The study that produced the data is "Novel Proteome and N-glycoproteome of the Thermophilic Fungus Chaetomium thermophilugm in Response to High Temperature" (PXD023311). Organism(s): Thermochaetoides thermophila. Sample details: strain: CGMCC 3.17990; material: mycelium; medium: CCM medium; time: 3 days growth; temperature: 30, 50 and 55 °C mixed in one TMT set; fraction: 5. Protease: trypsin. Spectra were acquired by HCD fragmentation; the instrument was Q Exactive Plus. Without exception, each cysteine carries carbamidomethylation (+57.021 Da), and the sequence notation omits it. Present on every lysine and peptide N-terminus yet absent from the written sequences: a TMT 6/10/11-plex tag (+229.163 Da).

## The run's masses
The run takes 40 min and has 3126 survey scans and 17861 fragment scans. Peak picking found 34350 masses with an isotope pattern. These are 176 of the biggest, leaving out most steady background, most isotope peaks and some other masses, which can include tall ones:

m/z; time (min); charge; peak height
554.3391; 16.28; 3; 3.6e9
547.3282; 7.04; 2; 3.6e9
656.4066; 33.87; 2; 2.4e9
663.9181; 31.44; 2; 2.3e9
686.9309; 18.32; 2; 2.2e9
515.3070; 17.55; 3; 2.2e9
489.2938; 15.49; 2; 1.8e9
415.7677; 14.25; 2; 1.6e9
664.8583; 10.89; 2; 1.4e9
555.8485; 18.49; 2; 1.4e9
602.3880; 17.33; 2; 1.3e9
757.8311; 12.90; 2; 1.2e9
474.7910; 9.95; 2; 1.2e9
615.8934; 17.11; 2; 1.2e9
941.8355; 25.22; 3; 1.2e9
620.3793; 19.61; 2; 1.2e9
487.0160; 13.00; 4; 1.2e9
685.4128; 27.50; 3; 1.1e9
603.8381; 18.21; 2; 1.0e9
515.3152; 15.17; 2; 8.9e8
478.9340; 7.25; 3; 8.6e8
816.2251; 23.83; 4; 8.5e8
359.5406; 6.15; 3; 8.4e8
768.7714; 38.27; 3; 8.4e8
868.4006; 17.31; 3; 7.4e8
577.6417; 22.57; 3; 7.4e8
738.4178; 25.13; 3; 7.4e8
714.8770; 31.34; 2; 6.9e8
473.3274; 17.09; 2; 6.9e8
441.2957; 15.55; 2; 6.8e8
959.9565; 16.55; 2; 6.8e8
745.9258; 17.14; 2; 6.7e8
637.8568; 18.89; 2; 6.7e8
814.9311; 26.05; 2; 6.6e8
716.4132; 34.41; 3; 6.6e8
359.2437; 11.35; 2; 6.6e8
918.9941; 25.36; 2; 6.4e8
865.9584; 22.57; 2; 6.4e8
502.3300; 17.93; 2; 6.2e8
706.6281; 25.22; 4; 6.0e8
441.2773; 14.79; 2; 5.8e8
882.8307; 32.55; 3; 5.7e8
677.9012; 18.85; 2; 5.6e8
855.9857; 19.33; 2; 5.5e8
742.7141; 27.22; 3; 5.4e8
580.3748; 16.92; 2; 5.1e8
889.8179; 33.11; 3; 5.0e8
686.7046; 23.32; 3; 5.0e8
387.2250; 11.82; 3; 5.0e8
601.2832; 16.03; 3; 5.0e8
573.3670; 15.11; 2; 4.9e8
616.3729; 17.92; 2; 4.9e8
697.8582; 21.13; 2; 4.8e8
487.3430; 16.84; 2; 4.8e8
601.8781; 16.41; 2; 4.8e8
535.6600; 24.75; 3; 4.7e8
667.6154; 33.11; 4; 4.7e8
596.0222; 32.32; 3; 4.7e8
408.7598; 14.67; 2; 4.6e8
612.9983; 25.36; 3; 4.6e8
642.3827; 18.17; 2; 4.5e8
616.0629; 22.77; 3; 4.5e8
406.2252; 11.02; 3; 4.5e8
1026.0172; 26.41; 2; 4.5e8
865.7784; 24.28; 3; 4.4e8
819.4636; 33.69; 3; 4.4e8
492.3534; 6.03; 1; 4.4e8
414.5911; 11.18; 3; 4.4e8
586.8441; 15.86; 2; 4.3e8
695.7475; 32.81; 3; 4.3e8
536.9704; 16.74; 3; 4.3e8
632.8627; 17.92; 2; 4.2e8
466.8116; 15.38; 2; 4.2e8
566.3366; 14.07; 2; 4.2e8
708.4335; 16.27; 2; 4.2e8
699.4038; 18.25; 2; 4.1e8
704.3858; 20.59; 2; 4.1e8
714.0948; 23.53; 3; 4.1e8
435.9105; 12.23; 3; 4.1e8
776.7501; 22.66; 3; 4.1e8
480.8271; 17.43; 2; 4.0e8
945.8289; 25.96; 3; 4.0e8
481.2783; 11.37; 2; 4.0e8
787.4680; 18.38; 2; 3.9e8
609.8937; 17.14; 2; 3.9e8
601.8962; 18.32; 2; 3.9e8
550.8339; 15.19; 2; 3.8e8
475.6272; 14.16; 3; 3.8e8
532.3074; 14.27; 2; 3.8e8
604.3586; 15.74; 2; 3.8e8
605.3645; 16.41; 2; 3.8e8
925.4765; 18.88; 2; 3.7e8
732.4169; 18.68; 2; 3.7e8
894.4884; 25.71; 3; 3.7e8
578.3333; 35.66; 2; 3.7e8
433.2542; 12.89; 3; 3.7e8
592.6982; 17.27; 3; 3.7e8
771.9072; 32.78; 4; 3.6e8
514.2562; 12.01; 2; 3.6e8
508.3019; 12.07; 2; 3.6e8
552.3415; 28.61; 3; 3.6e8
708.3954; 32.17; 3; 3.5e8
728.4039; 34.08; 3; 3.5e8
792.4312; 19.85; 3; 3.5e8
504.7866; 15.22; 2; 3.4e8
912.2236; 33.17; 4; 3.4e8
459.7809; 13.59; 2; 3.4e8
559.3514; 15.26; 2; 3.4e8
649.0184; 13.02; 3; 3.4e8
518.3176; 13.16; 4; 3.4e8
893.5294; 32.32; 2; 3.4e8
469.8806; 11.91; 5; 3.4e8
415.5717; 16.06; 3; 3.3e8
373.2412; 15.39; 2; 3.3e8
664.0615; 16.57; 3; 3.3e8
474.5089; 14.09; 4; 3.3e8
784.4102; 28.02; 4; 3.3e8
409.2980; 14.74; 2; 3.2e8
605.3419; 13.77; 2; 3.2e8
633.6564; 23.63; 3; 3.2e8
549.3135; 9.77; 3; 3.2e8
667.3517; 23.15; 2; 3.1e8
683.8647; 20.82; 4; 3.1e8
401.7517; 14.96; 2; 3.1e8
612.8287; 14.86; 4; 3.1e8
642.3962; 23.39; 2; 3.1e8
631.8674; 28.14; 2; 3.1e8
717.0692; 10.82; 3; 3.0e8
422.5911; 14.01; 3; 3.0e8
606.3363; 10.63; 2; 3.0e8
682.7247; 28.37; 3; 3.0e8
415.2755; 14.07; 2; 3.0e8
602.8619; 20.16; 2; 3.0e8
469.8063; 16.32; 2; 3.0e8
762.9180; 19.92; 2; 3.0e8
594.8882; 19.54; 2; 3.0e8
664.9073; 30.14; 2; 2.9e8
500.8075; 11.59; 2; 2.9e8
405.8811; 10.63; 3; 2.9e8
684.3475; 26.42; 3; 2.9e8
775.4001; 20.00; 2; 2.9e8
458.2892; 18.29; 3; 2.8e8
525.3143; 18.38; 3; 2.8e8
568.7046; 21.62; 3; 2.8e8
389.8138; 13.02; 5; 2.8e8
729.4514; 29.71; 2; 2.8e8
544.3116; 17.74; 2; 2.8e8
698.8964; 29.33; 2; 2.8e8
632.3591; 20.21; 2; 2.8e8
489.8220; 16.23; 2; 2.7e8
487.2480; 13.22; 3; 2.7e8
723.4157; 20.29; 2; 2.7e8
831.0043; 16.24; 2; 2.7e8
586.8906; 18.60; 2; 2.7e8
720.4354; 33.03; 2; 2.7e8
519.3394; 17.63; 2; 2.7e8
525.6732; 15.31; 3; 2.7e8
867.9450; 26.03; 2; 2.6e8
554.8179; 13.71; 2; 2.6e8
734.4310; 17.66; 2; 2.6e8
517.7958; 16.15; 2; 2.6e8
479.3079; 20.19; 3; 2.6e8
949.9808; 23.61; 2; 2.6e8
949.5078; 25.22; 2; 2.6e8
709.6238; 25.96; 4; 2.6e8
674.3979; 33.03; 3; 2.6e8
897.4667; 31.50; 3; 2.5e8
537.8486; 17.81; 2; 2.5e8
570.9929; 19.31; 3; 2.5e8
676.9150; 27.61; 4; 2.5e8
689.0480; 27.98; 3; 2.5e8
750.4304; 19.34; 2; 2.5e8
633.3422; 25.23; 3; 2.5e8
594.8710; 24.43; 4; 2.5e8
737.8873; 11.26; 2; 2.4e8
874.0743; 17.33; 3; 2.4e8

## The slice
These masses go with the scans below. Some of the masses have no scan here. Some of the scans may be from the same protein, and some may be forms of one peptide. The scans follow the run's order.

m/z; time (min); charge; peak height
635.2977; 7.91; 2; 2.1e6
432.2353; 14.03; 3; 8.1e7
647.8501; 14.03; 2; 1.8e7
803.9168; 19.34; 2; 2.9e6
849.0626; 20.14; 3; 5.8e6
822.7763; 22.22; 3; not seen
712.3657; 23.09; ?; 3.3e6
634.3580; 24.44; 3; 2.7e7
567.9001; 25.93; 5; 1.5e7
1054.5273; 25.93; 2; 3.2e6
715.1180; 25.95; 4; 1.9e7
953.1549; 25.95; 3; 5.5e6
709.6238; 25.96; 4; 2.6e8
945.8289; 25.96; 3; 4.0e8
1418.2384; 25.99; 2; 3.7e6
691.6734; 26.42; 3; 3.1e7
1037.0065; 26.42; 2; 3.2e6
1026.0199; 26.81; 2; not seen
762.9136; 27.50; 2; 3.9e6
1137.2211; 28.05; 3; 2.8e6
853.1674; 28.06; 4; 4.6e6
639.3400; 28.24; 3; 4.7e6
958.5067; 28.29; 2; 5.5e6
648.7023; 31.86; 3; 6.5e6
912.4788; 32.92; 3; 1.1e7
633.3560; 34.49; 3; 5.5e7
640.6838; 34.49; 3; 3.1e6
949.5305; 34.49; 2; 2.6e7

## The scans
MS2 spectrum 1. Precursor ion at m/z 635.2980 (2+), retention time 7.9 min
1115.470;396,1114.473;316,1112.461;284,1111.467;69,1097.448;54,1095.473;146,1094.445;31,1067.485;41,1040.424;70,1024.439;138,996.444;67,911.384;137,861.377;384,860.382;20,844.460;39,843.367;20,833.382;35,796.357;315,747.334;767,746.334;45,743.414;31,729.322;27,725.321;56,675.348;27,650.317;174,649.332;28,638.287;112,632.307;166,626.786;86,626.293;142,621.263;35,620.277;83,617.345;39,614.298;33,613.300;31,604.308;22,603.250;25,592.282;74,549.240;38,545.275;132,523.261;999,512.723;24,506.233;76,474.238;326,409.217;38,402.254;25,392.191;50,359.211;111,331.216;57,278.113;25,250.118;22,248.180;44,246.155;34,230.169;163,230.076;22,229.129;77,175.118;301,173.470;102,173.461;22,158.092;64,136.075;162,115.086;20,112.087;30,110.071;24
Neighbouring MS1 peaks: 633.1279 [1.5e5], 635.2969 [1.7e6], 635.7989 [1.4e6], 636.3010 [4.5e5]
Possible sequences:
#1 EDASN(+0.98)NYAR (confidence 99%)
Source protein: Tubulin alpha chain (CTHT_0015250, G0S1Y1, Chaetomium thermophilum)
Assignments: 175.118 [y1 +R], 246.155 [y2 +A], 409.217 [y3 +Y], 523.261 [y4 +N], 638.287 [y5 +N(+0.98)], 725.321 [y6 +S], 796.357 [y7 +A], 911.384 [y8 +D], 359.211 [b1 +E], 474.238 [b2 +D], 545.275 [b3 +A], 632.307 [b4 +S], 747.334 [b5 +N(+0.98)], 861.377 [b6 +N], 1024.439 [b7 +Y], 1095.473 [b8 +A], 158.092 [y1-NH3], 229.129 [y2-NH3], 392.191 [y3-NH3], 506.233 [y4-NH3], 621.263 [y5-NH3], 614.298 [b4-H2O], 729.322 [b5-H2O], 843.367 [b6-H2O], 331.216 [a1], 604.308 [a4], 833.382 [a6], 996.444 [a7], 1067.485 [a8], 626.293 [precursor-H2O^2], 626.786 [precursor-NH3^2], 230.076 [internal-N(+0.98)N], 250.118 [internal-NY-CO], 278.113 [internal-NY], 112.087 [imm(R-NH3)], 136.075 [imm(Y)], 230.169 [whole tag]

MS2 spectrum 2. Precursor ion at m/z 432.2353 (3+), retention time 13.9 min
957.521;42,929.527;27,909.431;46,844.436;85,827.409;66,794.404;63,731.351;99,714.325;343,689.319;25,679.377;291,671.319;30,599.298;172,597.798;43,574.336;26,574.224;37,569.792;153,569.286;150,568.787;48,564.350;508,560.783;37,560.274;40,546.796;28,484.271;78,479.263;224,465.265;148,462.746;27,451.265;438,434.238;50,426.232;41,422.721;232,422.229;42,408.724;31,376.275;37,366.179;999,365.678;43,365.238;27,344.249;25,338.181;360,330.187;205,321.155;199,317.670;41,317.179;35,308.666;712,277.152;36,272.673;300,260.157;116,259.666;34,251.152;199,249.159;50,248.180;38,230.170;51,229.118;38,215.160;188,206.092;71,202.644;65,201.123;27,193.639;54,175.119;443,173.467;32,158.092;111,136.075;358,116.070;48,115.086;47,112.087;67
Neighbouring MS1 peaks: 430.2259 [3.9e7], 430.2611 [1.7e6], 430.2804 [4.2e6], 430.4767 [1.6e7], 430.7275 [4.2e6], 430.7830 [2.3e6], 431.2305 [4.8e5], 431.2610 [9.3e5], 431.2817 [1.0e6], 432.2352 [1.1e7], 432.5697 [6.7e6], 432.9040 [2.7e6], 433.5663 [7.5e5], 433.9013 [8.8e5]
Possible sequences:
#1 RDDDLLYR (confidence 99%)
Source protein: Mitochondrial protein import protein mas5-like protein (CTHT_0067190, G0SGQ5, Chaetomium thermophilum)
Assignments: 175.119 [y1 +R], 338.181 [y2 +Y], 451.265 [y3 +L], 564.350 [y4 +L], 679.377 [y5 +D], 794.404 [y6 +D], 909.431 [y7 +D], 193.639 [b1^2 +R], 251.152 [b2^2 +D], 308.666 [b3^2 +D], 731.351 [b4 +D], 366.179 [b4^2], 844.436 [b5 +L], 422.721 [b5^2], 957.521 [b6 +L], 479.263 [b6^2], 158.092 [y1-NH3], 321.155 [y2-NH3], 434.238 [y3-NH3], 484.271 [b2-NH3], 599.298 [b3-NH3], 714.325 [b4-NH3], 827.409 [b5-NH3], 929.527 [a6], 426.232 [precursor-H2O^3], 201.123 [internal-DL-CO], 229.118 [internal-DL], 249.159 [internal-LY-CO], 277.152 [internal-LY], 112.087 [imm(R-NH3)], 136.075 [imm(Y)], 230.170 [whole tag]

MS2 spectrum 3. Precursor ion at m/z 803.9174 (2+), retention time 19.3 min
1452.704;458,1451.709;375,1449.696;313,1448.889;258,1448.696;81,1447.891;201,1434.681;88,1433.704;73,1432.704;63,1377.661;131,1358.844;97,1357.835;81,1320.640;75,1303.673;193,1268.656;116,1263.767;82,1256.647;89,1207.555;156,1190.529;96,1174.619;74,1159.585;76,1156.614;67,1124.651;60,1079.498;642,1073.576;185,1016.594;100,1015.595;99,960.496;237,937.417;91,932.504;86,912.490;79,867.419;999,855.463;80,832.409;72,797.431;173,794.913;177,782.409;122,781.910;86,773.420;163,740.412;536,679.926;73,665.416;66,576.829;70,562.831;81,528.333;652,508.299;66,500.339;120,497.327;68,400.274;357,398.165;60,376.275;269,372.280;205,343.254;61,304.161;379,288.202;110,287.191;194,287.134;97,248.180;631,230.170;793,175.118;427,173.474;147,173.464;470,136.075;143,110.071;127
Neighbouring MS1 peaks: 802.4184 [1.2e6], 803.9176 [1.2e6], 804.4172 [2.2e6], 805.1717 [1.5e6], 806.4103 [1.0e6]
Possible sequences:
#1 GIQPDGYLTEER (confidence 99%)
Source protein: Tubulin alpha chain (CTHT_0015250, G0S1Y1, Chaetomium thermophilum)
Assignments: 175.118 [y1 +R], 304.161 [y2 +E], 867.419 [y7], 1079.498 [y9 +PD], 1207.555 [y10 +Q], 1320.640 [y11 +I], 287.191 [b1 +G], 400.274 [b2 +I], 528.333 [b3 +Q], 740.412 [b5 +PD], 797.431 [b6 +G], 960.496 [b7 +Y], 1073.576 [b8 +L], 1174.619 [b9 +T], 1303.673 [b10 +E], 1432.704 [b11 +E], 287.134 [y2-NH3], 1190.529 [y10-NH3], 1156.614 [b9-H2O], 372.280 [a2], 500.339 [a3], 932.504 [a7], 794.913 [precursor-H2O^2], 398.165 [internal-QPDG], 136.075 [imm(Y)], 230.170 [whole tag], 1433.704 [b11 13C]

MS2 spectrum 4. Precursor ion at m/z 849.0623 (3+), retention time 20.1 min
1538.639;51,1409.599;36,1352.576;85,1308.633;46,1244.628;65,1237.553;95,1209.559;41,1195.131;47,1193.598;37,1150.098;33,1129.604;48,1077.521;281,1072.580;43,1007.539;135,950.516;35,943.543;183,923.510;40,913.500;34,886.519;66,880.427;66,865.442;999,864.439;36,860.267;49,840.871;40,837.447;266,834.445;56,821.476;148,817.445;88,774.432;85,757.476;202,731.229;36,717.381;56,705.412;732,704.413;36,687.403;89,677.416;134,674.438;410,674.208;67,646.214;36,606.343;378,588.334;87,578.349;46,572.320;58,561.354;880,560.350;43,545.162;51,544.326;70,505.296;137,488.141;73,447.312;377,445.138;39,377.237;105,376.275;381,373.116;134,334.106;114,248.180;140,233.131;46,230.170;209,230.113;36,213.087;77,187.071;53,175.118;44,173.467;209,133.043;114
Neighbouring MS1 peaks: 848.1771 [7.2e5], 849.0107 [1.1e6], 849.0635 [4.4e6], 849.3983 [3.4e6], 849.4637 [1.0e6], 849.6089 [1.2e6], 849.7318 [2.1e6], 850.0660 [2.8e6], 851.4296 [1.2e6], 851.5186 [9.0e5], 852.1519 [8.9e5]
Possible sequences:
#1 FQTVCPDCN(+0.98)GEGEM(+15.99)INAK (confidence 99%)
Source protein: Mitochondrial protein import protein mas5-like protein (CTHT_0067190, G0SGQ5, Chaetomium thermophilum)
Assignments: 376.275 [y1 +K], 447.312 [y2 +A], 561.354 [y3 +N], 674.438 [y4 +I], 821.476 [y5 +M(+15.99)], 950.516 [y6 +E], 1007.539 [y7 +G], 1193.598 [y9 +GE], 1308.633 [y10 +N(+0.98)], 840.871 [y13^2 +PDC], 377.237 [b1 +F], 505.296 [b2 +Q], 606.343 [b3 +T], 705.412 [b4 +V], 865.442 [b5 +C], 1077.521 [b7 +PD], 1237.553 [b8 +C], 1352.576 [b9 +N(+0.98)], 1409.599 [b10 +G], 1538.639 [b11 +E], 544.326 [y3-NH3], 757.476 [y5-CH4SO], 886.519 [y6-CH4SO], 943.543 [y7-CH4SO], 1072.580 [y8-CH4SO], 1129.604 [y9-CH4SO], 1244.628 [y10-CH4SO], 588.334 [b3-H2O], 687.403 [b4-H2O], 578.349 [a3], 677.416 [a4], 837.447 [a5], 1209.559 [a8], 187.071 [internal-GE], 213.087 [internal-PD], 230.113 [internal-QT], 334.106 [internal-GEM(+15.99)], 373.116 [internal-CPD], 488.141 [internal-PDCN(+0.98)], 545.162 [internal-PDCN(+0.98)G], 674.208 [internal-PDCN(+0.98)GE], 133.043 [imm(C(cam))], 230.170 [whole tag]

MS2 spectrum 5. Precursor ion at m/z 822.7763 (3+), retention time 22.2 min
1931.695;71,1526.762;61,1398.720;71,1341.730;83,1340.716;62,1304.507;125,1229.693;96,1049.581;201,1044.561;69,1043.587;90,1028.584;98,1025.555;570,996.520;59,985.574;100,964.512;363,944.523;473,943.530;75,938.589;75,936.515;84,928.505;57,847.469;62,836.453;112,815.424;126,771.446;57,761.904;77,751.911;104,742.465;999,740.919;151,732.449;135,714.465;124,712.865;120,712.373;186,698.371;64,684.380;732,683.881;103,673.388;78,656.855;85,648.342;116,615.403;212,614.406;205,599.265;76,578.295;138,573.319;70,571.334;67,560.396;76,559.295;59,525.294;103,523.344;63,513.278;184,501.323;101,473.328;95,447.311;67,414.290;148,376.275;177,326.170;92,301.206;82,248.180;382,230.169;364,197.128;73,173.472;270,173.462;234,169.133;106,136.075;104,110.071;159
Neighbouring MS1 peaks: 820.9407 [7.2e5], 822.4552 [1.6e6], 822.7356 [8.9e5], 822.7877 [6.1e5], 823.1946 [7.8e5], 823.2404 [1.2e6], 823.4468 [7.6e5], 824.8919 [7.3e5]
Possible sequences:
#1 LGICYQPPHQVPN(+0.98)GDLAK (confidence 99%)
Source protein: Tubulin alpha chain (CTHT_0015250, G0S1Y1, Chaetomium thermophilum)
Assignments: 376.275 [y1 +K], 447.311 [y2 +A], 560.396 [y3 +L], 732.449 [y5 +GD], 847.469 [y6 +N(+0.98)], 944.523 [y7 +P], 1043.587 [y8 +V], 751.911 [y12^2], 673.388 [b4], 836.453 [b5 +Y], 964.512 [b6 +Q], 648.342 [b9^2 +PPH], 712.373 [b10^2 +Q], 761.904 [b11^2 +V], 936.515 [a6], 559.295 [internal-PPHQV], 110.071 [imm(H)], 136.075 [imm(Y)], 230.169 [whole tag]

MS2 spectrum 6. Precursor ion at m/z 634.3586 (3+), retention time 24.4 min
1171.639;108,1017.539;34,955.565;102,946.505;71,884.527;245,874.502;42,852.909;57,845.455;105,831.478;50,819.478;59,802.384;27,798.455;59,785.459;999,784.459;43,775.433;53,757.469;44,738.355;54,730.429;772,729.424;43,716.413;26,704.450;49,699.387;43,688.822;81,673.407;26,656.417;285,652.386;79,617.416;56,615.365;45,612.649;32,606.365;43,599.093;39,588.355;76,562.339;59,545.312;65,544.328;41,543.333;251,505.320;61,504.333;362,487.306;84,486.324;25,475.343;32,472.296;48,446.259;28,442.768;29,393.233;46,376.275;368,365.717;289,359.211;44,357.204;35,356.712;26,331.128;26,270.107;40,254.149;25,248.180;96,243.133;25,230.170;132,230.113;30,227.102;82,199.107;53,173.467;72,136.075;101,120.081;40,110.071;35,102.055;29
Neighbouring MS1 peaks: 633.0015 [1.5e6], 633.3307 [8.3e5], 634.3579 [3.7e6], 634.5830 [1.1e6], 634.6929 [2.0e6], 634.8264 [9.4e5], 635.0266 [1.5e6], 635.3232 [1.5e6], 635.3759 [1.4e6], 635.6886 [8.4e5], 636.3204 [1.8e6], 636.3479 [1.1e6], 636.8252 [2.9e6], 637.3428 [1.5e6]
Possible sequences:
#1 ELALEVATDPEQK (confidence 99%)
Source protein: Coatomer subunit beta' (CTHT_0037490, G0S7Y9, Chaetomium thermophilum)
Assignments: 376.275 [y1 +K], 504.333 [y2 +Q], 730.429 [y4 +PE], 365.717 [y4^2], 845.455 [y5 +D], 946.505 [y6 +T], 1017.539 [y7 +A], 359.211 [b1 +E], 472.296 [b2 +L], 543.333 [b3 +A], 656.417 [b4 +L], 785.459 [b5 +E], 884.527 [b6 +V], 955.565 [b7 +A], 1171.639 [b9 +TD], 486.324 [y2-H2O], 487.306 [y2-NH3], 615.365 [y3-H2O], 356.712 [y4-H2O^2], 357.204 [y4-NH3^2], 757.469 [a5], 199.107 [internal-PE-CO], 227.102 [internal-PE], 243.133 [internal-LE], 102.055 [imm(E)], 230.170 [whole tag]

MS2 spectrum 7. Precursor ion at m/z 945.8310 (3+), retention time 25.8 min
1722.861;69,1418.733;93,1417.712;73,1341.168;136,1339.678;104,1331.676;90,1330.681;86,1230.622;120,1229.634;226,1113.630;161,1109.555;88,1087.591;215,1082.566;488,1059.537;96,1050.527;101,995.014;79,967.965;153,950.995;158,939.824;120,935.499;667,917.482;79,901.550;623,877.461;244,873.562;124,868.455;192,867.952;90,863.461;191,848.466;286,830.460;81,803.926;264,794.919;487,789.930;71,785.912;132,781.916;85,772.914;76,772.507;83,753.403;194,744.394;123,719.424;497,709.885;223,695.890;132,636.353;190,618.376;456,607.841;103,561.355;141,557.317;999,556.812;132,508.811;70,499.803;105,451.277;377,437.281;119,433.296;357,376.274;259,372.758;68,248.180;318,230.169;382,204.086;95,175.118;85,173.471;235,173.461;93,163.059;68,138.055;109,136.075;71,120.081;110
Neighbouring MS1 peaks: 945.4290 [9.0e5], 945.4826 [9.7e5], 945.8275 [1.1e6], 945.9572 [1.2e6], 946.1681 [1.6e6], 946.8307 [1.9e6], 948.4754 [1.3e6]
Possible sequences:
#1 KNAEPDTGFSTFFSETGQGK (confidence 99%)
Source protein: Tubulin alpha chain (CTHT_0015250, G0S1Y1, Chaetomium thermophilum)
Assignments: 376.274 [y1 +K], 433.296 [y2 +G], 561.355 [y3 +Q], 618.376 [y4 +G], 719.424 [y5 +T], 848.466 [y6 +E], 935.499 [y7 +S], 1082.566 [y8 +F], 1229.634 [y9 +F], 1330.681 [y10 +T], 1417.712 [y11 +S], 1722.861 [y14 +TGF], 967.965 [y16^2 +PD], 772.507 [b3 +KNA], 901.550 [b4 +E], 451.277 [b4^2], 499.803 [b5^2 +P], 1113.630 [b6 +D], 557.317 [b6^2], 607.841 [b7^2 +T], 636.353 [b8^2 +G], 709.885 [b9^2 +F], 753.403 [b10^2 +S], 803.926 [b11^2 +T], 877.461 [b12^2 +F], 950.995 [b13^2 +F], 1109.555 [b16^2 +SET], 830.460 [y6-H2O], 917.482 [y7-H2O], 744.394 [b10-H2O^2], 794.919 [b11-H2O^2], 868.455 [b12-H2O^2], 1050.527 [b15-NH3^2], 939.824 [precursor-H2O^3], 120.081 [imm(F)], 230.169 [whole tag], 1331.676 [y10 13C]

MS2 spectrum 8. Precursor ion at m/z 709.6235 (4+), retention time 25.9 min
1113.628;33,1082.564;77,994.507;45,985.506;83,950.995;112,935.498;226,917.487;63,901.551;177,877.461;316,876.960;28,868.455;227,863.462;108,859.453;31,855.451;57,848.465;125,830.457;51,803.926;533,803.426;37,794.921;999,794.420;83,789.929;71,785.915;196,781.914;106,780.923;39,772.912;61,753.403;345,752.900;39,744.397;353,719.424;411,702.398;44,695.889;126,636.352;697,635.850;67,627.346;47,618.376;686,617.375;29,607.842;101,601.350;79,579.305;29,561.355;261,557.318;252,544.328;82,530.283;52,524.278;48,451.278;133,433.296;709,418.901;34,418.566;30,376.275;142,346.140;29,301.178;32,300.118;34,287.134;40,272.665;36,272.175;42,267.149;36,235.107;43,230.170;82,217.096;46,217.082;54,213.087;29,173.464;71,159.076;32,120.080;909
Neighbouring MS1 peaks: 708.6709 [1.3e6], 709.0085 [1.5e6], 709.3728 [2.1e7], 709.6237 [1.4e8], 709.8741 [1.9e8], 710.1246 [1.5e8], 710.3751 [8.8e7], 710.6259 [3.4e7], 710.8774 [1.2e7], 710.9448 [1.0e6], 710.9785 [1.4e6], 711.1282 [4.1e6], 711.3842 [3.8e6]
Same neutral mass as scan 7, in a different charge state and at about the same time. Recurring here: scan 7's y1, y2, y3, y4, y5, y6, y7 and y8.
Possible sequences:
#1 KNAEPDTGFSTFFSETGQGK (confidence 99%)
Source protein: Tubulin alpha chain (CTHT_0015250, G0S1Y1, Chaetomium thermophilum)
Assignments: 376.275 [y1 +K], 433.296 [y2 +G], 561.355 [y3 +Q], 618.376 [y4 +G], 719.424 [y5 +T], 848.465 [y6 +E], 935.498 [y7 +S], 1082.564 [y8 +F], 901.551 [b4], 451.278 [b4^2], 1113.628 [b6 +PD], 557.318 [b6^2], 607.842 [b7^2 +T], 636.352 [b8^2 +G], 753.403 [b10^2 +FS], 803.926 [b11^2 +T], 877.461 [b12^2 +F], 950.995 [b13^2 +F], 994.507 [b14^2 +S], 544.328 [y3-NH3], 272.665 [y3-NH3^2], 601.350 [y4-NH3], 301.178 [y4-NH3^2], 702.398 [y5-NH3], 830.457 [y6-H2O], 917.487 [y7-H2O], 627.346 [b8-H2O^2], 744.397 [b10-H2O^2], 794.921 [b11-H2O^2], 868.455 [b12-H2O^2], 985.506 [b14-H2O^2], 159.076 [internal-TG], 213.087 [internal-PD], 217.082 [internal-DT], 217.096 [internal-FS-H2O], 235.107 [internal-FS], 287.134 [internal-TGQ], 120.080 [imm(F)], 230.170 [whole tag]

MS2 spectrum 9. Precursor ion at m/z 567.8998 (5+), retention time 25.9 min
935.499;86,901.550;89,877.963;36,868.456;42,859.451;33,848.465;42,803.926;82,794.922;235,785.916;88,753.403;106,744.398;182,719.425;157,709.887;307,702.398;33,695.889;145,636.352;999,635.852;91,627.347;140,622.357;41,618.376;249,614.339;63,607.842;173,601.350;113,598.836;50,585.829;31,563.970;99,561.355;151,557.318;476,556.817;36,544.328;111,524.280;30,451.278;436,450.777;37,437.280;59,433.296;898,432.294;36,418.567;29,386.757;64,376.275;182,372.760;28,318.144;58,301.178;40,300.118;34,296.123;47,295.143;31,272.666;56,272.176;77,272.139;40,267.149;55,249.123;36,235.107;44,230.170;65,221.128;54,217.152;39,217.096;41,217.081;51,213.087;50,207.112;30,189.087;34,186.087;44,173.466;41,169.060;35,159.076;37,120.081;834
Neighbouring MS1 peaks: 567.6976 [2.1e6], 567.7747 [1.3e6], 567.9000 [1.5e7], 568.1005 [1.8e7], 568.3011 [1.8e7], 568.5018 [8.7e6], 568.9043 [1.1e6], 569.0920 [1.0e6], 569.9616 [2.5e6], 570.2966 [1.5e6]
Same neutral mass as scan 8, in a different charge state and at about the same time. Recurring here: that scan's b11^2, y1, y2, y3, y4, y5, y6 and y7.
Possible sequences:
#1 KNAEPDTGFSTFFSETGQGK (confidence 99%)
Source protein: Tubulin alpha chain (CTHT_0015250, G0S1Y1, Chaetomium thermophilum)
Assignments: 376.275 [y1 +K], 433.296 [y2 +G], 217.152 [y2^2], 561.355 [y3 +Q], 618.376 [y4 +G], 719.425 [y5 +T], 848.465 [y6 +E], 935.499 [y7 +S], 386.757 [b3^2 +KNA], 901.550 [b4 +E], 451.278 [b4^2], 557.318 [b6^2 +PD], 607.842 [b7^2 +T], 636.352 [b8^2 +G], 709.887 [b9^2 +F], 753.403 [b10^2 +S], 803.926 [b11^2 +T], 544.328 [y3-NH3], 272.666 [y3-NH3^2], 601.350 [y4-NH3], 301.178 [y4-NH3^2], 702.398 [y5-NH3], 598.836 [b7-H2O^2], 627.347 [b8-H2O^2], 744.398 [b10-H2O^2], 794.922 [b11-H2O^2], 868.456 [b12-H2O^2], 159.076 [internal-TG], 186.087 [internal-NA], 189.087 [internal-ST], 207.112 [internal-FS-CO], 213.087 [internal-PD], 217.081 [internal-DT], 217.096 [internal-FS-H2O], 221.128 [internal-TF-CO], 235.107 [internal-FS], 249.123 [internal-TF], 267.149 [internal-FF-CO], 295.143 [internal-FF], 120.081 [imm(F)], 230.170 [whole tag]

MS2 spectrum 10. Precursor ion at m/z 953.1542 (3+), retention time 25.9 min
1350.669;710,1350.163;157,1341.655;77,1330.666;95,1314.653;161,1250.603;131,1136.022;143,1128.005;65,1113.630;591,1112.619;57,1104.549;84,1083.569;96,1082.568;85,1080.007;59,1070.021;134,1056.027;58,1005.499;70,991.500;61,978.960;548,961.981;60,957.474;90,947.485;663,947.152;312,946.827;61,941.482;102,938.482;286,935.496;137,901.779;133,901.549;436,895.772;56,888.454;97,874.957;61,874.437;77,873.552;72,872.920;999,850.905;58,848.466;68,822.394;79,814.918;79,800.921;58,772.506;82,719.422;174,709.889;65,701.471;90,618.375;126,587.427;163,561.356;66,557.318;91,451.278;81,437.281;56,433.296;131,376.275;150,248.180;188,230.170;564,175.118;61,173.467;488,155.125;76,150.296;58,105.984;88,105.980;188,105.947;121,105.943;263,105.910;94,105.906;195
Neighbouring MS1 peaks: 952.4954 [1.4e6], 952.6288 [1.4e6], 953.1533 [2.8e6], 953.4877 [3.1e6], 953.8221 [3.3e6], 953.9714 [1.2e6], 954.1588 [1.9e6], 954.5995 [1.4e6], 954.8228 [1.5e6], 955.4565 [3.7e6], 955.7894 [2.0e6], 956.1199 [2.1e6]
Possible sequences: not identified

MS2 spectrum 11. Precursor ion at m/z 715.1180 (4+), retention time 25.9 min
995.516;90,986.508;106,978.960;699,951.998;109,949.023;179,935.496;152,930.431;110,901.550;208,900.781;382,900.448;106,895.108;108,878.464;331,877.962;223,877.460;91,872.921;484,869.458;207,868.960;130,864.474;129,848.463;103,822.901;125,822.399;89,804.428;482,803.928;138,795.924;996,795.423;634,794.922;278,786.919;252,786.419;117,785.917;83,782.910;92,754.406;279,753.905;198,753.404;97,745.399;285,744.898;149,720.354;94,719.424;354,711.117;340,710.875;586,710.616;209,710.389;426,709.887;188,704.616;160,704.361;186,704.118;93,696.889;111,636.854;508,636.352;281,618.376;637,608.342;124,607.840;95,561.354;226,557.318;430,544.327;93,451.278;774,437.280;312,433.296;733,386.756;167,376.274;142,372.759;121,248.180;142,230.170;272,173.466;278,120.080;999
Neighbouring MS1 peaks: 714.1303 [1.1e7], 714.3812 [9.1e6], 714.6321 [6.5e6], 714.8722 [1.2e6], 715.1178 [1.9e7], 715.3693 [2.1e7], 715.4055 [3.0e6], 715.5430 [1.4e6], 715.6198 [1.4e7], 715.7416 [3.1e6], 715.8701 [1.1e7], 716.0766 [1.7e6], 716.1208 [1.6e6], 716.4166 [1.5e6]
Possible sequences: no confident match

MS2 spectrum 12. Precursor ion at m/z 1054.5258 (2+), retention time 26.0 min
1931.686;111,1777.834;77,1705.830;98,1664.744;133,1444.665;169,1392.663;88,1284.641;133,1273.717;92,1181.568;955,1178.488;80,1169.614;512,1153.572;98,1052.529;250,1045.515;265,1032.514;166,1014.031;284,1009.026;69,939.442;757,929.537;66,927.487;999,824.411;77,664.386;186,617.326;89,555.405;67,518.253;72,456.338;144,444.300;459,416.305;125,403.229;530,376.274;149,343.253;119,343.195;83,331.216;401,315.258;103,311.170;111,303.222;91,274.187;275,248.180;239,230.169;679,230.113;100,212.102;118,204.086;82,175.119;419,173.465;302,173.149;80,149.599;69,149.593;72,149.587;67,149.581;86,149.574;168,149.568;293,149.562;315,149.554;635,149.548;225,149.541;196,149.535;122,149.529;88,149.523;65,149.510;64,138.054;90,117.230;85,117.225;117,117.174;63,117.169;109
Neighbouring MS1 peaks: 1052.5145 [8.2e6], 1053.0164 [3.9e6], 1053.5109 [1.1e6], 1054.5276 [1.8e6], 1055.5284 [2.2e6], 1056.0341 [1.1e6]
Possible sequences: no reliable match

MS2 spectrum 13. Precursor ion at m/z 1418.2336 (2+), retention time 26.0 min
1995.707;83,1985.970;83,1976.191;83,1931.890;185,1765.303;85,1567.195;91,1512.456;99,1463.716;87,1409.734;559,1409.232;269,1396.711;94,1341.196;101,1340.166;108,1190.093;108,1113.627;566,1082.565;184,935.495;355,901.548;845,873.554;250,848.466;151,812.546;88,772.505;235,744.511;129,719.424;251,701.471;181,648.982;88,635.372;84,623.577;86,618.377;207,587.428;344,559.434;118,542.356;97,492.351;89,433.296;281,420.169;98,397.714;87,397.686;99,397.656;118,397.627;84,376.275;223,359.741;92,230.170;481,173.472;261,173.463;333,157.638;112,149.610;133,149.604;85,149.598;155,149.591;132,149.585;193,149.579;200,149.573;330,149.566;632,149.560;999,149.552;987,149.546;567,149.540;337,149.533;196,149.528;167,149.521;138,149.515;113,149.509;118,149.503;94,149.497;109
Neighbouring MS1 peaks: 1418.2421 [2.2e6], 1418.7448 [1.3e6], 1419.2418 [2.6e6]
The same neutral mass as scan 9, in a different charge state and at about the same time. Recurring here: that scan's b4, y1, y2, y4, y5, y6 and y7.
Possible sequences:
#1 KNAEPDTGFSTFFSETGQGK (confidence 99%)
Source protein: Tubulin alpha chain (CTHT_0015250, G0S1Y1, Chaetomium thermophilum)
Assignments: 376.275 [y1 +K], 433.296 [y2 +G], 618.377 [y4 +GQ], 719.424 [y5 +T], 848.466 [y6 +E], 935.495 [y7 +S], 1082.565 [y8 +F], 587.428 [b1 +K], 701.471 [b2 +N], 772.505 [b3 +A], 901.548 [b4 +E], 1113.627 [b6 +PD], 559.434 [a1], 744.511 [a3], 873.554 [a4], 1409.232 [precursor-H2O^2], 1409.734 [precursor-NH3^2], 230.170 [whole tag]

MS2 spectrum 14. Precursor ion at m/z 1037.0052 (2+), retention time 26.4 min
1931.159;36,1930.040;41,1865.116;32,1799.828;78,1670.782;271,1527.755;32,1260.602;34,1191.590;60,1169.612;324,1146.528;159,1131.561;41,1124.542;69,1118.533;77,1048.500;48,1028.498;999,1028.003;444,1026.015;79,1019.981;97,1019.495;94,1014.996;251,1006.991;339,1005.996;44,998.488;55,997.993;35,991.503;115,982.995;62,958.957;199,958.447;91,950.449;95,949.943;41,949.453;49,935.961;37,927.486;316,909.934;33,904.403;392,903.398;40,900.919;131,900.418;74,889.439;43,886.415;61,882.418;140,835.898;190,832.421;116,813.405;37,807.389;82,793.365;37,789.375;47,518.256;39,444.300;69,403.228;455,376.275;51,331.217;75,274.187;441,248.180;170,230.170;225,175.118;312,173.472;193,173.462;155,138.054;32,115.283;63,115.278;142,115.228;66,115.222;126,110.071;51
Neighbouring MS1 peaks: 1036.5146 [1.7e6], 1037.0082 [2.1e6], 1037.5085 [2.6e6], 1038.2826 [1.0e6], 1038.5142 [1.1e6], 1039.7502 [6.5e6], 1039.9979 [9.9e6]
Possible sequences:
#1 TIYCDLEPNVVDEVR + a sodium ion in place of a proton (+21.982 Da) (site open) (confidence 90%)
Source protein: Tubulin alpha chain (CTHT_0015250, G0S1Y1, Chaetomium thermophilum)
Assignments: 175.118 [y1 +R], 274.187 [y2 +V], 403.228 [y3 +E], 518.256 [y4 +D], 927.486 [y8], 1169.612 [y10 +LE], 331.217 [b1 +T], 444.300 [b2 +I], 904.403 [b5 +YCD(+21.98)], 1146.528 [b7 +LE], 1670.782 [b12], 1799.828 [b13 +E], 813.405 [y7-NH3], 1118.533 [a7], 1028.003 [precursor-H2O^2], 1028.498 [precursor-NH3^2], 230.170 [whole tag]

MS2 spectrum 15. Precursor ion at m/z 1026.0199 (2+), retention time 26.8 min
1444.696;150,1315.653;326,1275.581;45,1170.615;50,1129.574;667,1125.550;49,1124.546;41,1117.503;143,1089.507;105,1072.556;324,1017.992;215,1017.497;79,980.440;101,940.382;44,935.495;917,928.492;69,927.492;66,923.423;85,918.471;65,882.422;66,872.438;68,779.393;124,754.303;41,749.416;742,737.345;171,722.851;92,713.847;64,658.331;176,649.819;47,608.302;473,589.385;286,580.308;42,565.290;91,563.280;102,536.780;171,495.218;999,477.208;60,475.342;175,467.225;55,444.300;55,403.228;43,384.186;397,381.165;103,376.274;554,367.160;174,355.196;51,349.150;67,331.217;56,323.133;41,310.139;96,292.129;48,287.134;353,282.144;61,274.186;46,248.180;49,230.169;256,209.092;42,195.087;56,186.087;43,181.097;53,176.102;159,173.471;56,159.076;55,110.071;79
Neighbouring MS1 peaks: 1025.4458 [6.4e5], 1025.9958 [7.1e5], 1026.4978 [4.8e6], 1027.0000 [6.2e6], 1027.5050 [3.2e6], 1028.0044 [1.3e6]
Against scan 14, this peptide measures about 21.97 Da lighter. Recurring here: scan 14's b1, b2, y2, y3 and y8. Shifted by that mass: scan 14's b5 to 882.422, b7 to 1124.546.
Possible sequences:
#1 TIYCDLEPNVVDEVR (confidence 90%)
Source protein: Tubulin alpha chain (CTHT_0015250, G0S1Y1, Chaetomium thermophilum)
Assignments: 274.186 [y2 +VR], 403.228 [y3 +E], 927.492 [y8], 331.217 [b1 +T], 444.300 [b2 +I], 882.422 [b5 +YCD], 1124.546 [b7 +LE], 1017.497 [precursor-NH3^2], 230.169 [whole tag], 928.492 [y8 13C], 1125.550 [b7 13C]

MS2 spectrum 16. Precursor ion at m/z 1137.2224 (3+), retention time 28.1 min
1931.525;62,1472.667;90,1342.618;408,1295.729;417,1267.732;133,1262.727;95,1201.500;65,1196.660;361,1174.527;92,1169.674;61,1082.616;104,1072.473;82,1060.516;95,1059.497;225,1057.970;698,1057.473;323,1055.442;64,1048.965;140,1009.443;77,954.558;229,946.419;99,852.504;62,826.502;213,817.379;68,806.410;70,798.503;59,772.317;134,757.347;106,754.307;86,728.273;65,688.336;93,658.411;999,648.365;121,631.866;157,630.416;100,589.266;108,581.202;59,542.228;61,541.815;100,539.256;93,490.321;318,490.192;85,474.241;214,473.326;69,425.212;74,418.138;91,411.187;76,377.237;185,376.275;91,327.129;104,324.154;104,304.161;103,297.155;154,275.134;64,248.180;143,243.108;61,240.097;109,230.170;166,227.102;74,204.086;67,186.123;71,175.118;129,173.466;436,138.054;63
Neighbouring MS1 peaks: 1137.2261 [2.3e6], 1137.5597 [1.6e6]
Possible sequences:
#1 FLPAPAQQNVPPESMTEPADLEEVDNANR selected as M+1 (confidence 99%)
Source protein: Mitochondrial protein import protein mas5-like protein (CTHT_0067190, G0SGQ5, Chaetomium thermophilum)
Assignments: 175.118 [y1 +R], 474.241 [y4 +NAN], 589.266 [y5 +D], 688.336 [y6 +V], 817.379 [y7 +E], 946.419 [y8 +E], 1059.497 [y9 +L], 1174.527 [y10 +D], 1342.618 [y12 +PA], 1057.473 [y19^2], 377.237 [b1 +F], 490.321 [b2 +L], 658.411 [b4 +PA], 826.502 [b6 +PA], 954.558 [b7 +Q], 1082.616 [b8 +Q], 1196.660 [b9 +N], 1295.729 [b10 +V], 630.416 [a4], 798.503 [a6], 1267.732 [a10], 227.102 [internal-PE], 243.108 [internal-QN], 297.155 [internal-PAQ], 324.154 [internal-PPE], 411.187 [internal-PPES], 425.212 [internal-PAQQ], 539.256 [internal-PAQQN], 542.228 [internal-PPESM], 230.170 [whole tag], 1057.970 [y19^2 13C]

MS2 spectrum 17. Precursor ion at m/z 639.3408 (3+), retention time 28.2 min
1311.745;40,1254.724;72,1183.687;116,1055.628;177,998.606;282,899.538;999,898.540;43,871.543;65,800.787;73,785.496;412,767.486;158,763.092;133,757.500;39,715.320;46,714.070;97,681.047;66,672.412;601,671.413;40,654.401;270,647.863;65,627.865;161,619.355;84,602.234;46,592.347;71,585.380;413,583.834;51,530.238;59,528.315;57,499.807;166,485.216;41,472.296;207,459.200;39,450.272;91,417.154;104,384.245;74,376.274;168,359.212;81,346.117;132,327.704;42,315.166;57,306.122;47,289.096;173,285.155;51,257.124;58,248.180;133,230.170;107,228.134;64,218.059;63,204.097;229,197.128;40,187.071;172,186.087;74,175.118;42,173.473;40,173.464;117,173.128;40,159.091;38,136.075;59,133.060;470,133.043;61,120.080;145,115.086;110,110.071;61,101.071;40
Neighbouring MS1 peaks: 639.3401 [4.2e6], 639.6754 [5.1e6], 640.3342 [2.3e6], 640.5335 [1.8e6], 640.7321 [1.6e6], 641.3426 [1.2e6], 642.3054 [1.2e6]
Possible sequences:
#1 EIISLNVGQAGCQIAN (confidence 99%)
Source protein: Tubulin alpha chain (CTHT_0015250, G0S1Y1, Chaetomium thermophilum)
Assignments: 133.060 [y1 +N], 204.097 [y2 +A], 359.212 [b1 +E], 472.296 [b2 +I], 585.380 [b3 +I], 672.412 [b4 +S], 785.496 [b5 +L], 899.538 [b6 +N], 998.606 [b7 +V], 1055.628 [b8 +G], 1183.687 [b9 +Q], 1254.724 [b10 +A], 1311.745 [b11 +G], 186.087 [y2-H2O], 187.071 [y2-NH3], 654.401 [b4-H2O], 767.486 [b5-H2O], 757.500 [a5], 871.543 [a6], 218.059 [internal-GC], 228.134 [internal-LN], 257.124 [internal-GQA], 285.155 [internal-VGQ], 289.096 [internal-CQ], 315.166 [internal-SLN], 346.117 [internal-GCQ], 417.154 [internal-QAGC], 459.200 [internal-GCQI], 101.071 [imm(Q)], 133.043 [imm(C(cam))], 230.170 [whole tag]

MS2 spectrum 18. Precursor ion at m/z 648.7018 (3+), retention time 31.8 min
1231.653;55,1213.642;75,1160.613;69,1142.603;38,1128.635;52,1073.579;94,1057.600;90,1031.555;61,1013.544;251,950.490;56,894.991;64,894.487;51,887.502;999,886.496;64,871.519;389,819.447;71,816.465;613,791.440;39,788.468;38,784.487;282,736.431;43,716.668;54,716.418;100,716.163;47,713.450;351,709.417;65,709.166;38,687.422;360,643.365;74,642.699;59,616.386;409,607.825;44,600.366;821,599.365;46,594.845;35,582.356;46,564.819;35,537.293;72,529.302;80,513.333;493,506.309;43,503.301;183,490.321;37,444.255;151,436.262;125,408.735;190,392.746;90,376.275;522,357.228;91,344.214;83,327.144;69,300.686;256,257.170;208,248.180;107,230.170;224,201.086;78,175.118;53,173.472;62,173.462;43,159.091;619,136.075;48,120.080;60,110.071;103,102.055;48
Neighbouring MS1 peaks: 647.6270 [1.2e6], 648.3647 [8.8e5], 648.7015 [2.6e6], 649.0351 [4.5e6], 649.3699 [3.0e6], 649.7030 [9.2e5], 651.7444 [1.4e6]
Possible sequences:
#1 TTAIAEAWSALSHK (confidence 99%)
Source protein: Tubulin alpha chain (CTHT_0015250, G0S1Y1, Chaetomium thermophilum)
Assignments: 376.275 [y1 +K], 513.333 [y2 +H], 257.170 [y2^2], 600.366 [y3 +S], 300.686 [y3^2], 713.450 [y4 +L], 357.228 [y4^2], 784.487 [y5 +A], 392.746 [y5^2], 871.519 [y6 +S], 436.262 [y6^2], 1057.600 [y7 +W], 529.302 [y7^2], 1128.635 [y8 +A], 564.819 [y8^2], 503.301 [b3 +TTA], 616.386 [b4 +I], 687.422 [b5 +A], 816.465 [b6 +E], 887.502 [b7 +A], 1073.579 [b8 +W], 1160.613 [b9 +S], 1231.653 [b10 +A], 582.356 [y3-H2O], 1142.603 [b9-H2O], 1213.642 [b10-H2O], 788.468 [a6], 642.699 [precursor-H2O^3], 201.086 [internal-AE], 102.055 [imm(E)], 110.071 [imm(H)], 159.091 [imm(W)], 230.170 [whole tag]

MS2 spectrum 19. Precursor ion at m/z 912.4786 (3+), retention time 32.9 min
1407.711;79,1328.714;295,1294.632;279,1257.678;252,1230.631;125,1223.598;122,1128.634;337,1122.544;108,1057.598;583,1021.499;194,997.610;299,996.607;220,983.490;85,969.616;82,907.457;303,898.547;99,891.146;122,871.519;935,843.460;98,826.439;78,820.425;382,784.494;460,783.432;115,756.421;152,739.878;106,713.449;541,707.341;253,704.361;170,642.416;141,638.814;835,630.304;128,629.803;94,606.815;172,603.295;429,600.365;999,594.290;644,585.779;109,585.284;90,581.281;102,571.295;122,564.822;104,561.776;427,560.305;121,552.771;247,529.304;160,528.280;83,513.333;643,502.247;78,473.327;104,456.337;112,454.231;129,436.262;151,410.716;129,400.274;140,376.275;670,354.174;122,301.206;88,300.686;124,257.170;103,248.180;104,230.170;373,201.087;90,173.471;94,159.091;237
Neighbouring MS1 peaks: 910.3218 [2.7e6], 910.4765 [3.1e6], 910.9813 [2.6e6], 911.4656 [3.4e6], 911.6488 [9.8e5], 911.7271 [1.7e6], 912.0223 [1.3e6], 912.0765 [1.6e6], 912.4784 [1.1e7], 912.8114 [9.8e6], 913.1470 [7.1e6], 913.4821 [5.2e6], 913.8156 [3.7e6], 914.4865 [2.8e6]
Compared with scan 18, this peptide measures about 791.33 Da heavier. Shared peaks include scan 18's y4, y5, y6, y6^2, y7, y7^2, y8 and y8^2. Shifted by that mass: that scan's b3 to 1294.632 (b10 here), b4 to 1407.711 (b11 here).
Possible sequences:
#1 AVCM(+15.99)LSNTTAIAEAWSALSHK (confidence 99%)
Source protein: Tubulin alpha chain (CTHT_0015250, G0S1Y1, Chaetomium thermophilum)
Assignments: 376.275 [y1 +K], 513.333 [y2 +H], 257.170 [y2^2], 600.365 [y3 +S], 300.686 [y3^2], 713.449 [y4 +L], 784.494 [y5 +A], 871.519 [y6 +S], 436.262 [y6^2], 1057.598 [y7 +W], 529.304 [y7^2], 1128.634 [y8 +A], 564.822 [y8^2], 1257.678 [y9 +E], 1328.714 [y10 +A], 301.206 [b1 +A], 400.274 [b2 +V], 560.305 [b3 +C], 707.341 [b4 +M(+15.99)], 820.425 [b5 +L], 907.457 [b6 +S], 1021.499 [b7 +N], 1122.544 [b8 +T], 1223.598 [b9 +T], 1294.632 [b10 +A], 1407.711 [b11 +I], 756.421 [b5-CH4SO], 843.460 [b6-CH4SO], 1230.631 [b10-CH4SO], 891.146 [precursor-CH4SO^3], 201.087 [internal-AE], 159.091 [imm(W)], 230.170 [whole tag]

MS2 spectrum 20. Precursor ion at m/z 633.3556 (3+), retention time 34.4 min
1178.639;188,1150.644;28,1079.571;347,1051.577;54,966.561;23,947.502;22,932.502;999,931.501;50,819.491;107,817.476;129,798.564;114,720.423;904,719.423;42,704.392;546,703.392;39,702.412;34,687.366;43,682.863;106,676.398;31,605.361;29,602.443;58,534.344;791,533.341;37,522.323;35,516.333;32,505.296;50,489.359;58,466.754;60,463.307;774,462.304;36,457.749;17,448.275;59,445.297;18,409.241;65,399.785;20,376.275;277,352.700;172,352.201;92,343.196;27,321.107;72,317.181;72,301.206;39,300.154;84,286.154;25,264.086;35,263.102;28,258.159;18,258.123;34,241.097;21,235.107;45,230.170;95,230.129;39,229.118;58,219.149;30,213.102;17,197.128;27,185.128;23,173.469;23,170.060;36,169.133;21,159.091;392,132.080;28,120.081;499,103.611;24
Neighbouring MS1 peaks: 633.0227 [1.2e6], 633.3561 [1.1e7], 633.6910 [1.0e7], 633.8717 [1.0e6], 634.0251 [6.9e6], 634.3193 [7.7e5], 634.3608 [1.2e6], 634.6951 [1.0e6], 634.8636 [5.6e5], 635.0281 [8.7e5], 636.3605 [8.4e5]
Possible sequences:
#1 AFGQALDFVWASK (confidence 99%)
Source protein: Coatomer subunit beta' (CTHT_0037490, G0S7Y9, Chaetomium thermophilum)
Assignments: 376.275 [y1 +K], 463.307 [y2 +S], 534.344 [y3 +A], 720.423 [y4 +W], 819.491 [y5 +V], 966.561 [y6 +F], 301.206 [b1 +A], 448.275 [b2 +F], 505.296 [b3 +G], 704.392 [b5 +QA], 817.476 [b6 +L], 932.502 [b7 +D], 1079.571 [b8 +F], 1178.639 [b9 +V], 445.297 [y2-H2O], 516.333 [y3-H2O], 702.412 [y4-H2O], 703.392 [y4-NH3], 352.201 [y4-NH3^2], 687.366 [b5-NH3], 676.398 [a5], 1051.577 [a8], 1150.644 [a9], 185.128 [internal-AL], 229.118 [internal-LD], 230.129 [internal-WA-CO], 235.107 [internal-DF-CO], 258.123 [internal-WA], 258.159 [internal-VW-CO], 263.102 [internal-DF], 286.154 [internal-VW], 300.154 [internal-ALD], 120.081 [imm(F)], 159.091 [imm(W)], 230.170 [whole tag]

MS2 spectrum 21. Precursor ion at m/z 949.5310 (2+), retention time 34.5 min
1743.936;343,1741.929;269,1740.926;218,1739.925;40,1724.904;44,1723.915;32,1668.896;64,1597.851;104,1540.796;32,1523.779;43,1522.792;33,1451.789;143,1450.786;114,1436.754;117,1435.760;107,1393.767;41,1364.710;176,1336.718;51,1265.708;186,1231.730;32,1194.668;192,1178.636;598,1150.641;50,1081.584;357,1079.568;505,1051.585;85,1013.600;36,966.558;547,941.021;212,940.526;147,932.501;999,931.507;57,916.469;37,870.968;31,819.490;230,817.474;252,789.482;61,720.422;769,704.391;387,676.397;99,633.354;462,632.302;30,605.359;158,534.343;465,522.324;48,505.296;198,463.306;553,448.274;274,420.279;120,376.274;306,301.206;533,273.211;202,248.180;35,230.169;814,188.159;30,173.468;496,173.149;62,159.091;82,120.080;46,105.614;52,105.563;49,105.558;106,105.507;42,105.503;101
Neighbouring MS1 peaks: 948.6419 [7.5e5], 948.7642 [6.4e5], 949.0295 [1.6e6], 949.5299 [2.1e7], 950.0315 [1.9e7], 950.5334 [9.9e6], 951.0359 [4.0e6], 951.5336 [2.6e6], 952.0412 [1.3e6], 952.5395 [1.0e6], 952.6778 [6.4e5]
Same neutral mass as scan 20, in a different charge state and at about the same time. Shared peaks include that scan's b8, b9, y1, y2, y3, y4, y5 and y6.
Possible sequences:
#1 AFGQALDFVWASK (confidence 99%)
Source protein: Coatomer subunit beta' (CTHT_0037490, G0S7Y9, Chaetomium thermophilum)
Assignments: 376.274 [y1 +K], 463.306 [y2 +S], 534.343 [y3 +A], 720.422 [y4 +W], 819.490 [y5 +V], 966.558 [y6 +F], 1081.584 [y7 +D], 1194.668 [y8 +L], 1265.708 [y9 +A], 1393.767 [y10 +Q], 1450.786 [y11 +G], 1597.851 [y12 +F], 301.206 [b1 +A], 448.274 [b2 +F], 505.296 [b3 +G], 633.354 [b4 +Q], 704.391 [b5 +A], 817.474 [b6 +L], 932.501 [b7 +D], 1079.568 [b8 +F], 1178.636 [b9 +V], 1364.710 [b10 +W], 1435.760 [b11 +A], 1522.792 [b12 +S], 273.211 [a1], 420.279 [a2], 605.359 [a4], 676.397 [a5], 789.482 [a6], 1150.641 [a9], 1336.718 [a10], 940.526 [precursor-H2O^2], 941.021 [precursor-NH3^2], 120.080 [imm(F)], 159.091 [imm(W)], 230.169 [whole tag], 1436.754 [b11 13C], 1451.789 [y11 13C]

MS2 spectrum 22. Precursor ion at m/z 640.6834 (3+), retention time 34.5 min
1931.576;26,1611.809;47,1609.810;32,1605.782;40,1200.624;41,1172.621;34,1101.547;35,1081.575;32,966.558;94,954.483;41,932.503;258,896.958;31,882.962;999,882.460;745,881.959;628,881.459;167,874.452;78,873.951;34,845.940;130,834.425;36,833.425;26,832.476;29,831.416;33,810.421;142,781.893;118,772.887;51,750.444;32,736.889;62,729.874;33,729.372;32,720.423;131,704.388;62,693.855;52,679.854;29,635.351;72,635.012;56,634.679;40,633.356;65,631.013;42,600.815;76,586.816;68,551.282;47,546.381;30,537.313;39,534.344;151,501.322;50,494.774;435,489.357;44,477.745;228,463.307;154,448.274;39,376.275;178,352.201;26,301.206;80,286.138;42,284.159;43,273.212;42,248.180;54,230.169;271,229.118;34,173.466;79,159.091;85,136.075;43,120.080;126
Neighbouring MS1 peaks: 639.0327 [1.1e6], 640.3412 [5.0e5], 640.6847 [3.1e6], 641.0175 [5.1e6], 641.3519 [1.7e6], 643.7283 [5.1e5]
Relative to scan 21, this peptide measures about 21.98 Da heavier. Shared peaks include that scan's b2, b4, b5, y1, y2, y3, y4 and y6. Shifted by that mass: scan 21's b7 to 954.483, b8 to 1101.547, b9 to 1200.624.
Possible sequences:
#1 AFGQALDFVWASK with a sodium ion in place of a proton (+21.982 Da); the site is not settled (confidence 90%)
Source protein: Coatomer subunit beta' (CTHT_0037490, G0S7Y9, Chaetomium thermophilum)
Assignments: 376.275 [y1 +K], 463.307 [y2 +S], 534.344 [y3 +A], 720.423 [y4 +W], 966.558 [y6 +FV], 736.889 [y11^2], 810.421 [y12^2 +F], 301.206 [b1 +A], 448.274 [b2 +F], 633.356 [b4 +GQ], 704.388 [b5 +A], 954.483 [b7 +LD(+21.98)], 1101.547 [b8 +F], 1200.624 [b9 +V], 352.201 [y4-NH3^2], 273.212 [a1], 1172.621 [a9], 634.679 [precursor-H2O^3], 635.012 [precursor-NH3^3], 120.080 [imm(F)], 159.091 [imm(W)], 230.169 [whole tag], 635.351 [precursor-NH3^3 13C]

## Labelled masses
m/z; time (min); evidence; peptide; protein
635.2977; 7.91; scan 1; EDASN(+0.98)NYAR; Tubulin alpha chain (G0S1Y1)
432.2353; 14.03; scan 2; RDDDLLYR; Mitochondrial protein import protein mas5-like protein (G0SGQ5)
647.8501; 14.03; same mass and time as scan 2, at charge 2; RDDDLLYR; Mitochondrial protein import protein mas5-like protein (G0SGQ5)
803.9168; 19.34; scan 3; GIQPDGYLTEER; Tubulin alpha chain (G0S1Y1)
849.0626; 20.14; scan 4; FQTVCPDCN(+0.98)GEGEM(+15.99)INAK; Mitochondrial protein import protein mas5-like protein (G0SGQ5)
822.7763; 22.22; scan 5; LGICYQPPHQVPN(+0.98)GDLAK; Tubulin alpha chain (G0S1Y1)
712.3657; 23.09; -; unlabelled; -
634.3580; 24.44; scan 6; ELALEVATDPEQK; Coatomer subunit beta' (G0S7Y9)
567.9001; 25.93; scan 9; KNAEPDTGFSTFFSETGQGK; Tubulin alpha chain (G0S1Y1)
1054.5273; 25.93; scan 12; unlabelled; -
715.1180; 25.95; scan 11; unlabelled; -
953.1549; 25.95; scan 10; unlabelled; -
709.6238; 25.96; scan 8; KNAEPDTGFSTFFSETGQGK; Tubulin alpha chain (G0S1Y1)
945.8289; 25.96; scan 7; KNAEPDTGFSTFFSETGQGK; Tubulin alpha chain (G0S1Y1)
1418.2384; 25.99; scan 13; KNAEPDTGFSTFFSETGQGK; Tubulin alpha chain (G0S1Y1)
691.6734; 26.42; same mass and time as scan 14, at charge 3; TIYCDLEPNVVDEVR + a sodium ion in place of a proton (+21.982 Da) (site open); Tubulin alpha chain (G0S1Y1)
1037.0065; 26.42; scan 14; TIYCDLEPNVVDEVR + a sodium ion in place of a proton (+21.982 Da) (site open); Tubulin alpha chain (G0S1Y1)
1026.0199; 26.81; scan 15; TIYCDLEPNVVDEVR; Tubulin alpha chain (G0S1Y1)
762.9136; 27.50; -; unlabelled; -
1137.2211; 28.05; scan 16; FLPAPAQQNVPPESMTEPADLEEVDNANR selected as M+1; Mitochondrial protein import protein mas5-like protein (G0SGQ5)
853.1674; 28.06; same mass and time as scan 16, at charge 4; FLPAPAQQNVPPESMTEPADLEEVDNANR selected as M+1; Mitochondrial protein import protein mas5-like protein (G0SGQ5)
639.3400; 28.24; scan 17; EIISLNVGQAGCQIAN; Tubulin alpha chain (G0S1Y1)
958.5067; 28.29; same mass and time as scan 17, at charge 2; EIISLNVGQAGCQIAN; Tubulin alpha chain (G0S1Y1)
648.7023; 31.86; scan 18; TTAIAEAWSALSHK; Tubulin alpha chain (G0S1Y1)
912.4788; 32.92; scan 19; AVCM(+15.99)LSNTTAIAEAWSALSHK; Tubulin alpha chain (G0S1Y1)
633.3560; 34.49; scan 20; AFGQALDFVWASK; Coatomer subunit beta' (G0S7Y9)
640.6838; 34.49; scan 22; AFGQALDFVWASK with a sodium ion in place of a proton (+21.982 Da) (unlocalised); Coatomer subunit beta' (G0S7Y9)
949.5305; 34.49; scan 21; AFGQALDFVWASK; Coatomer subunit beta' (G0S7Y9)

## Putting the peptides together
- Scans 1, 3, 5, 7, 8, 9, 13, 14, 15, 17, 18 and 19: 8 peptides of Tubulin alpha chain (CTHT_0015250, G0S1Y1, Chaetomium thermophilum). These scans cover residues 3-18, 29-60, 65-79, 97-105, 353-370 and 374-394 of its 449 residues.
- Scans 2, 4 and 16: 3 peptides of Mitochondrial protein import protein mas5-like protein (CTHT_0067190, G0SGQ5, Chaetomium thermophilum). These scans cover residues 189-206, 270-277 and 361-389 of its 415 residues.
- Scans 6, 20, 21 and 22: 2 peptides of Coatomer subunit beta' (CTHT_0037490, G0S7Y9, Chaetomium thermophilum). These scans cover residues 384-396 and 631-643 of its 833 residues.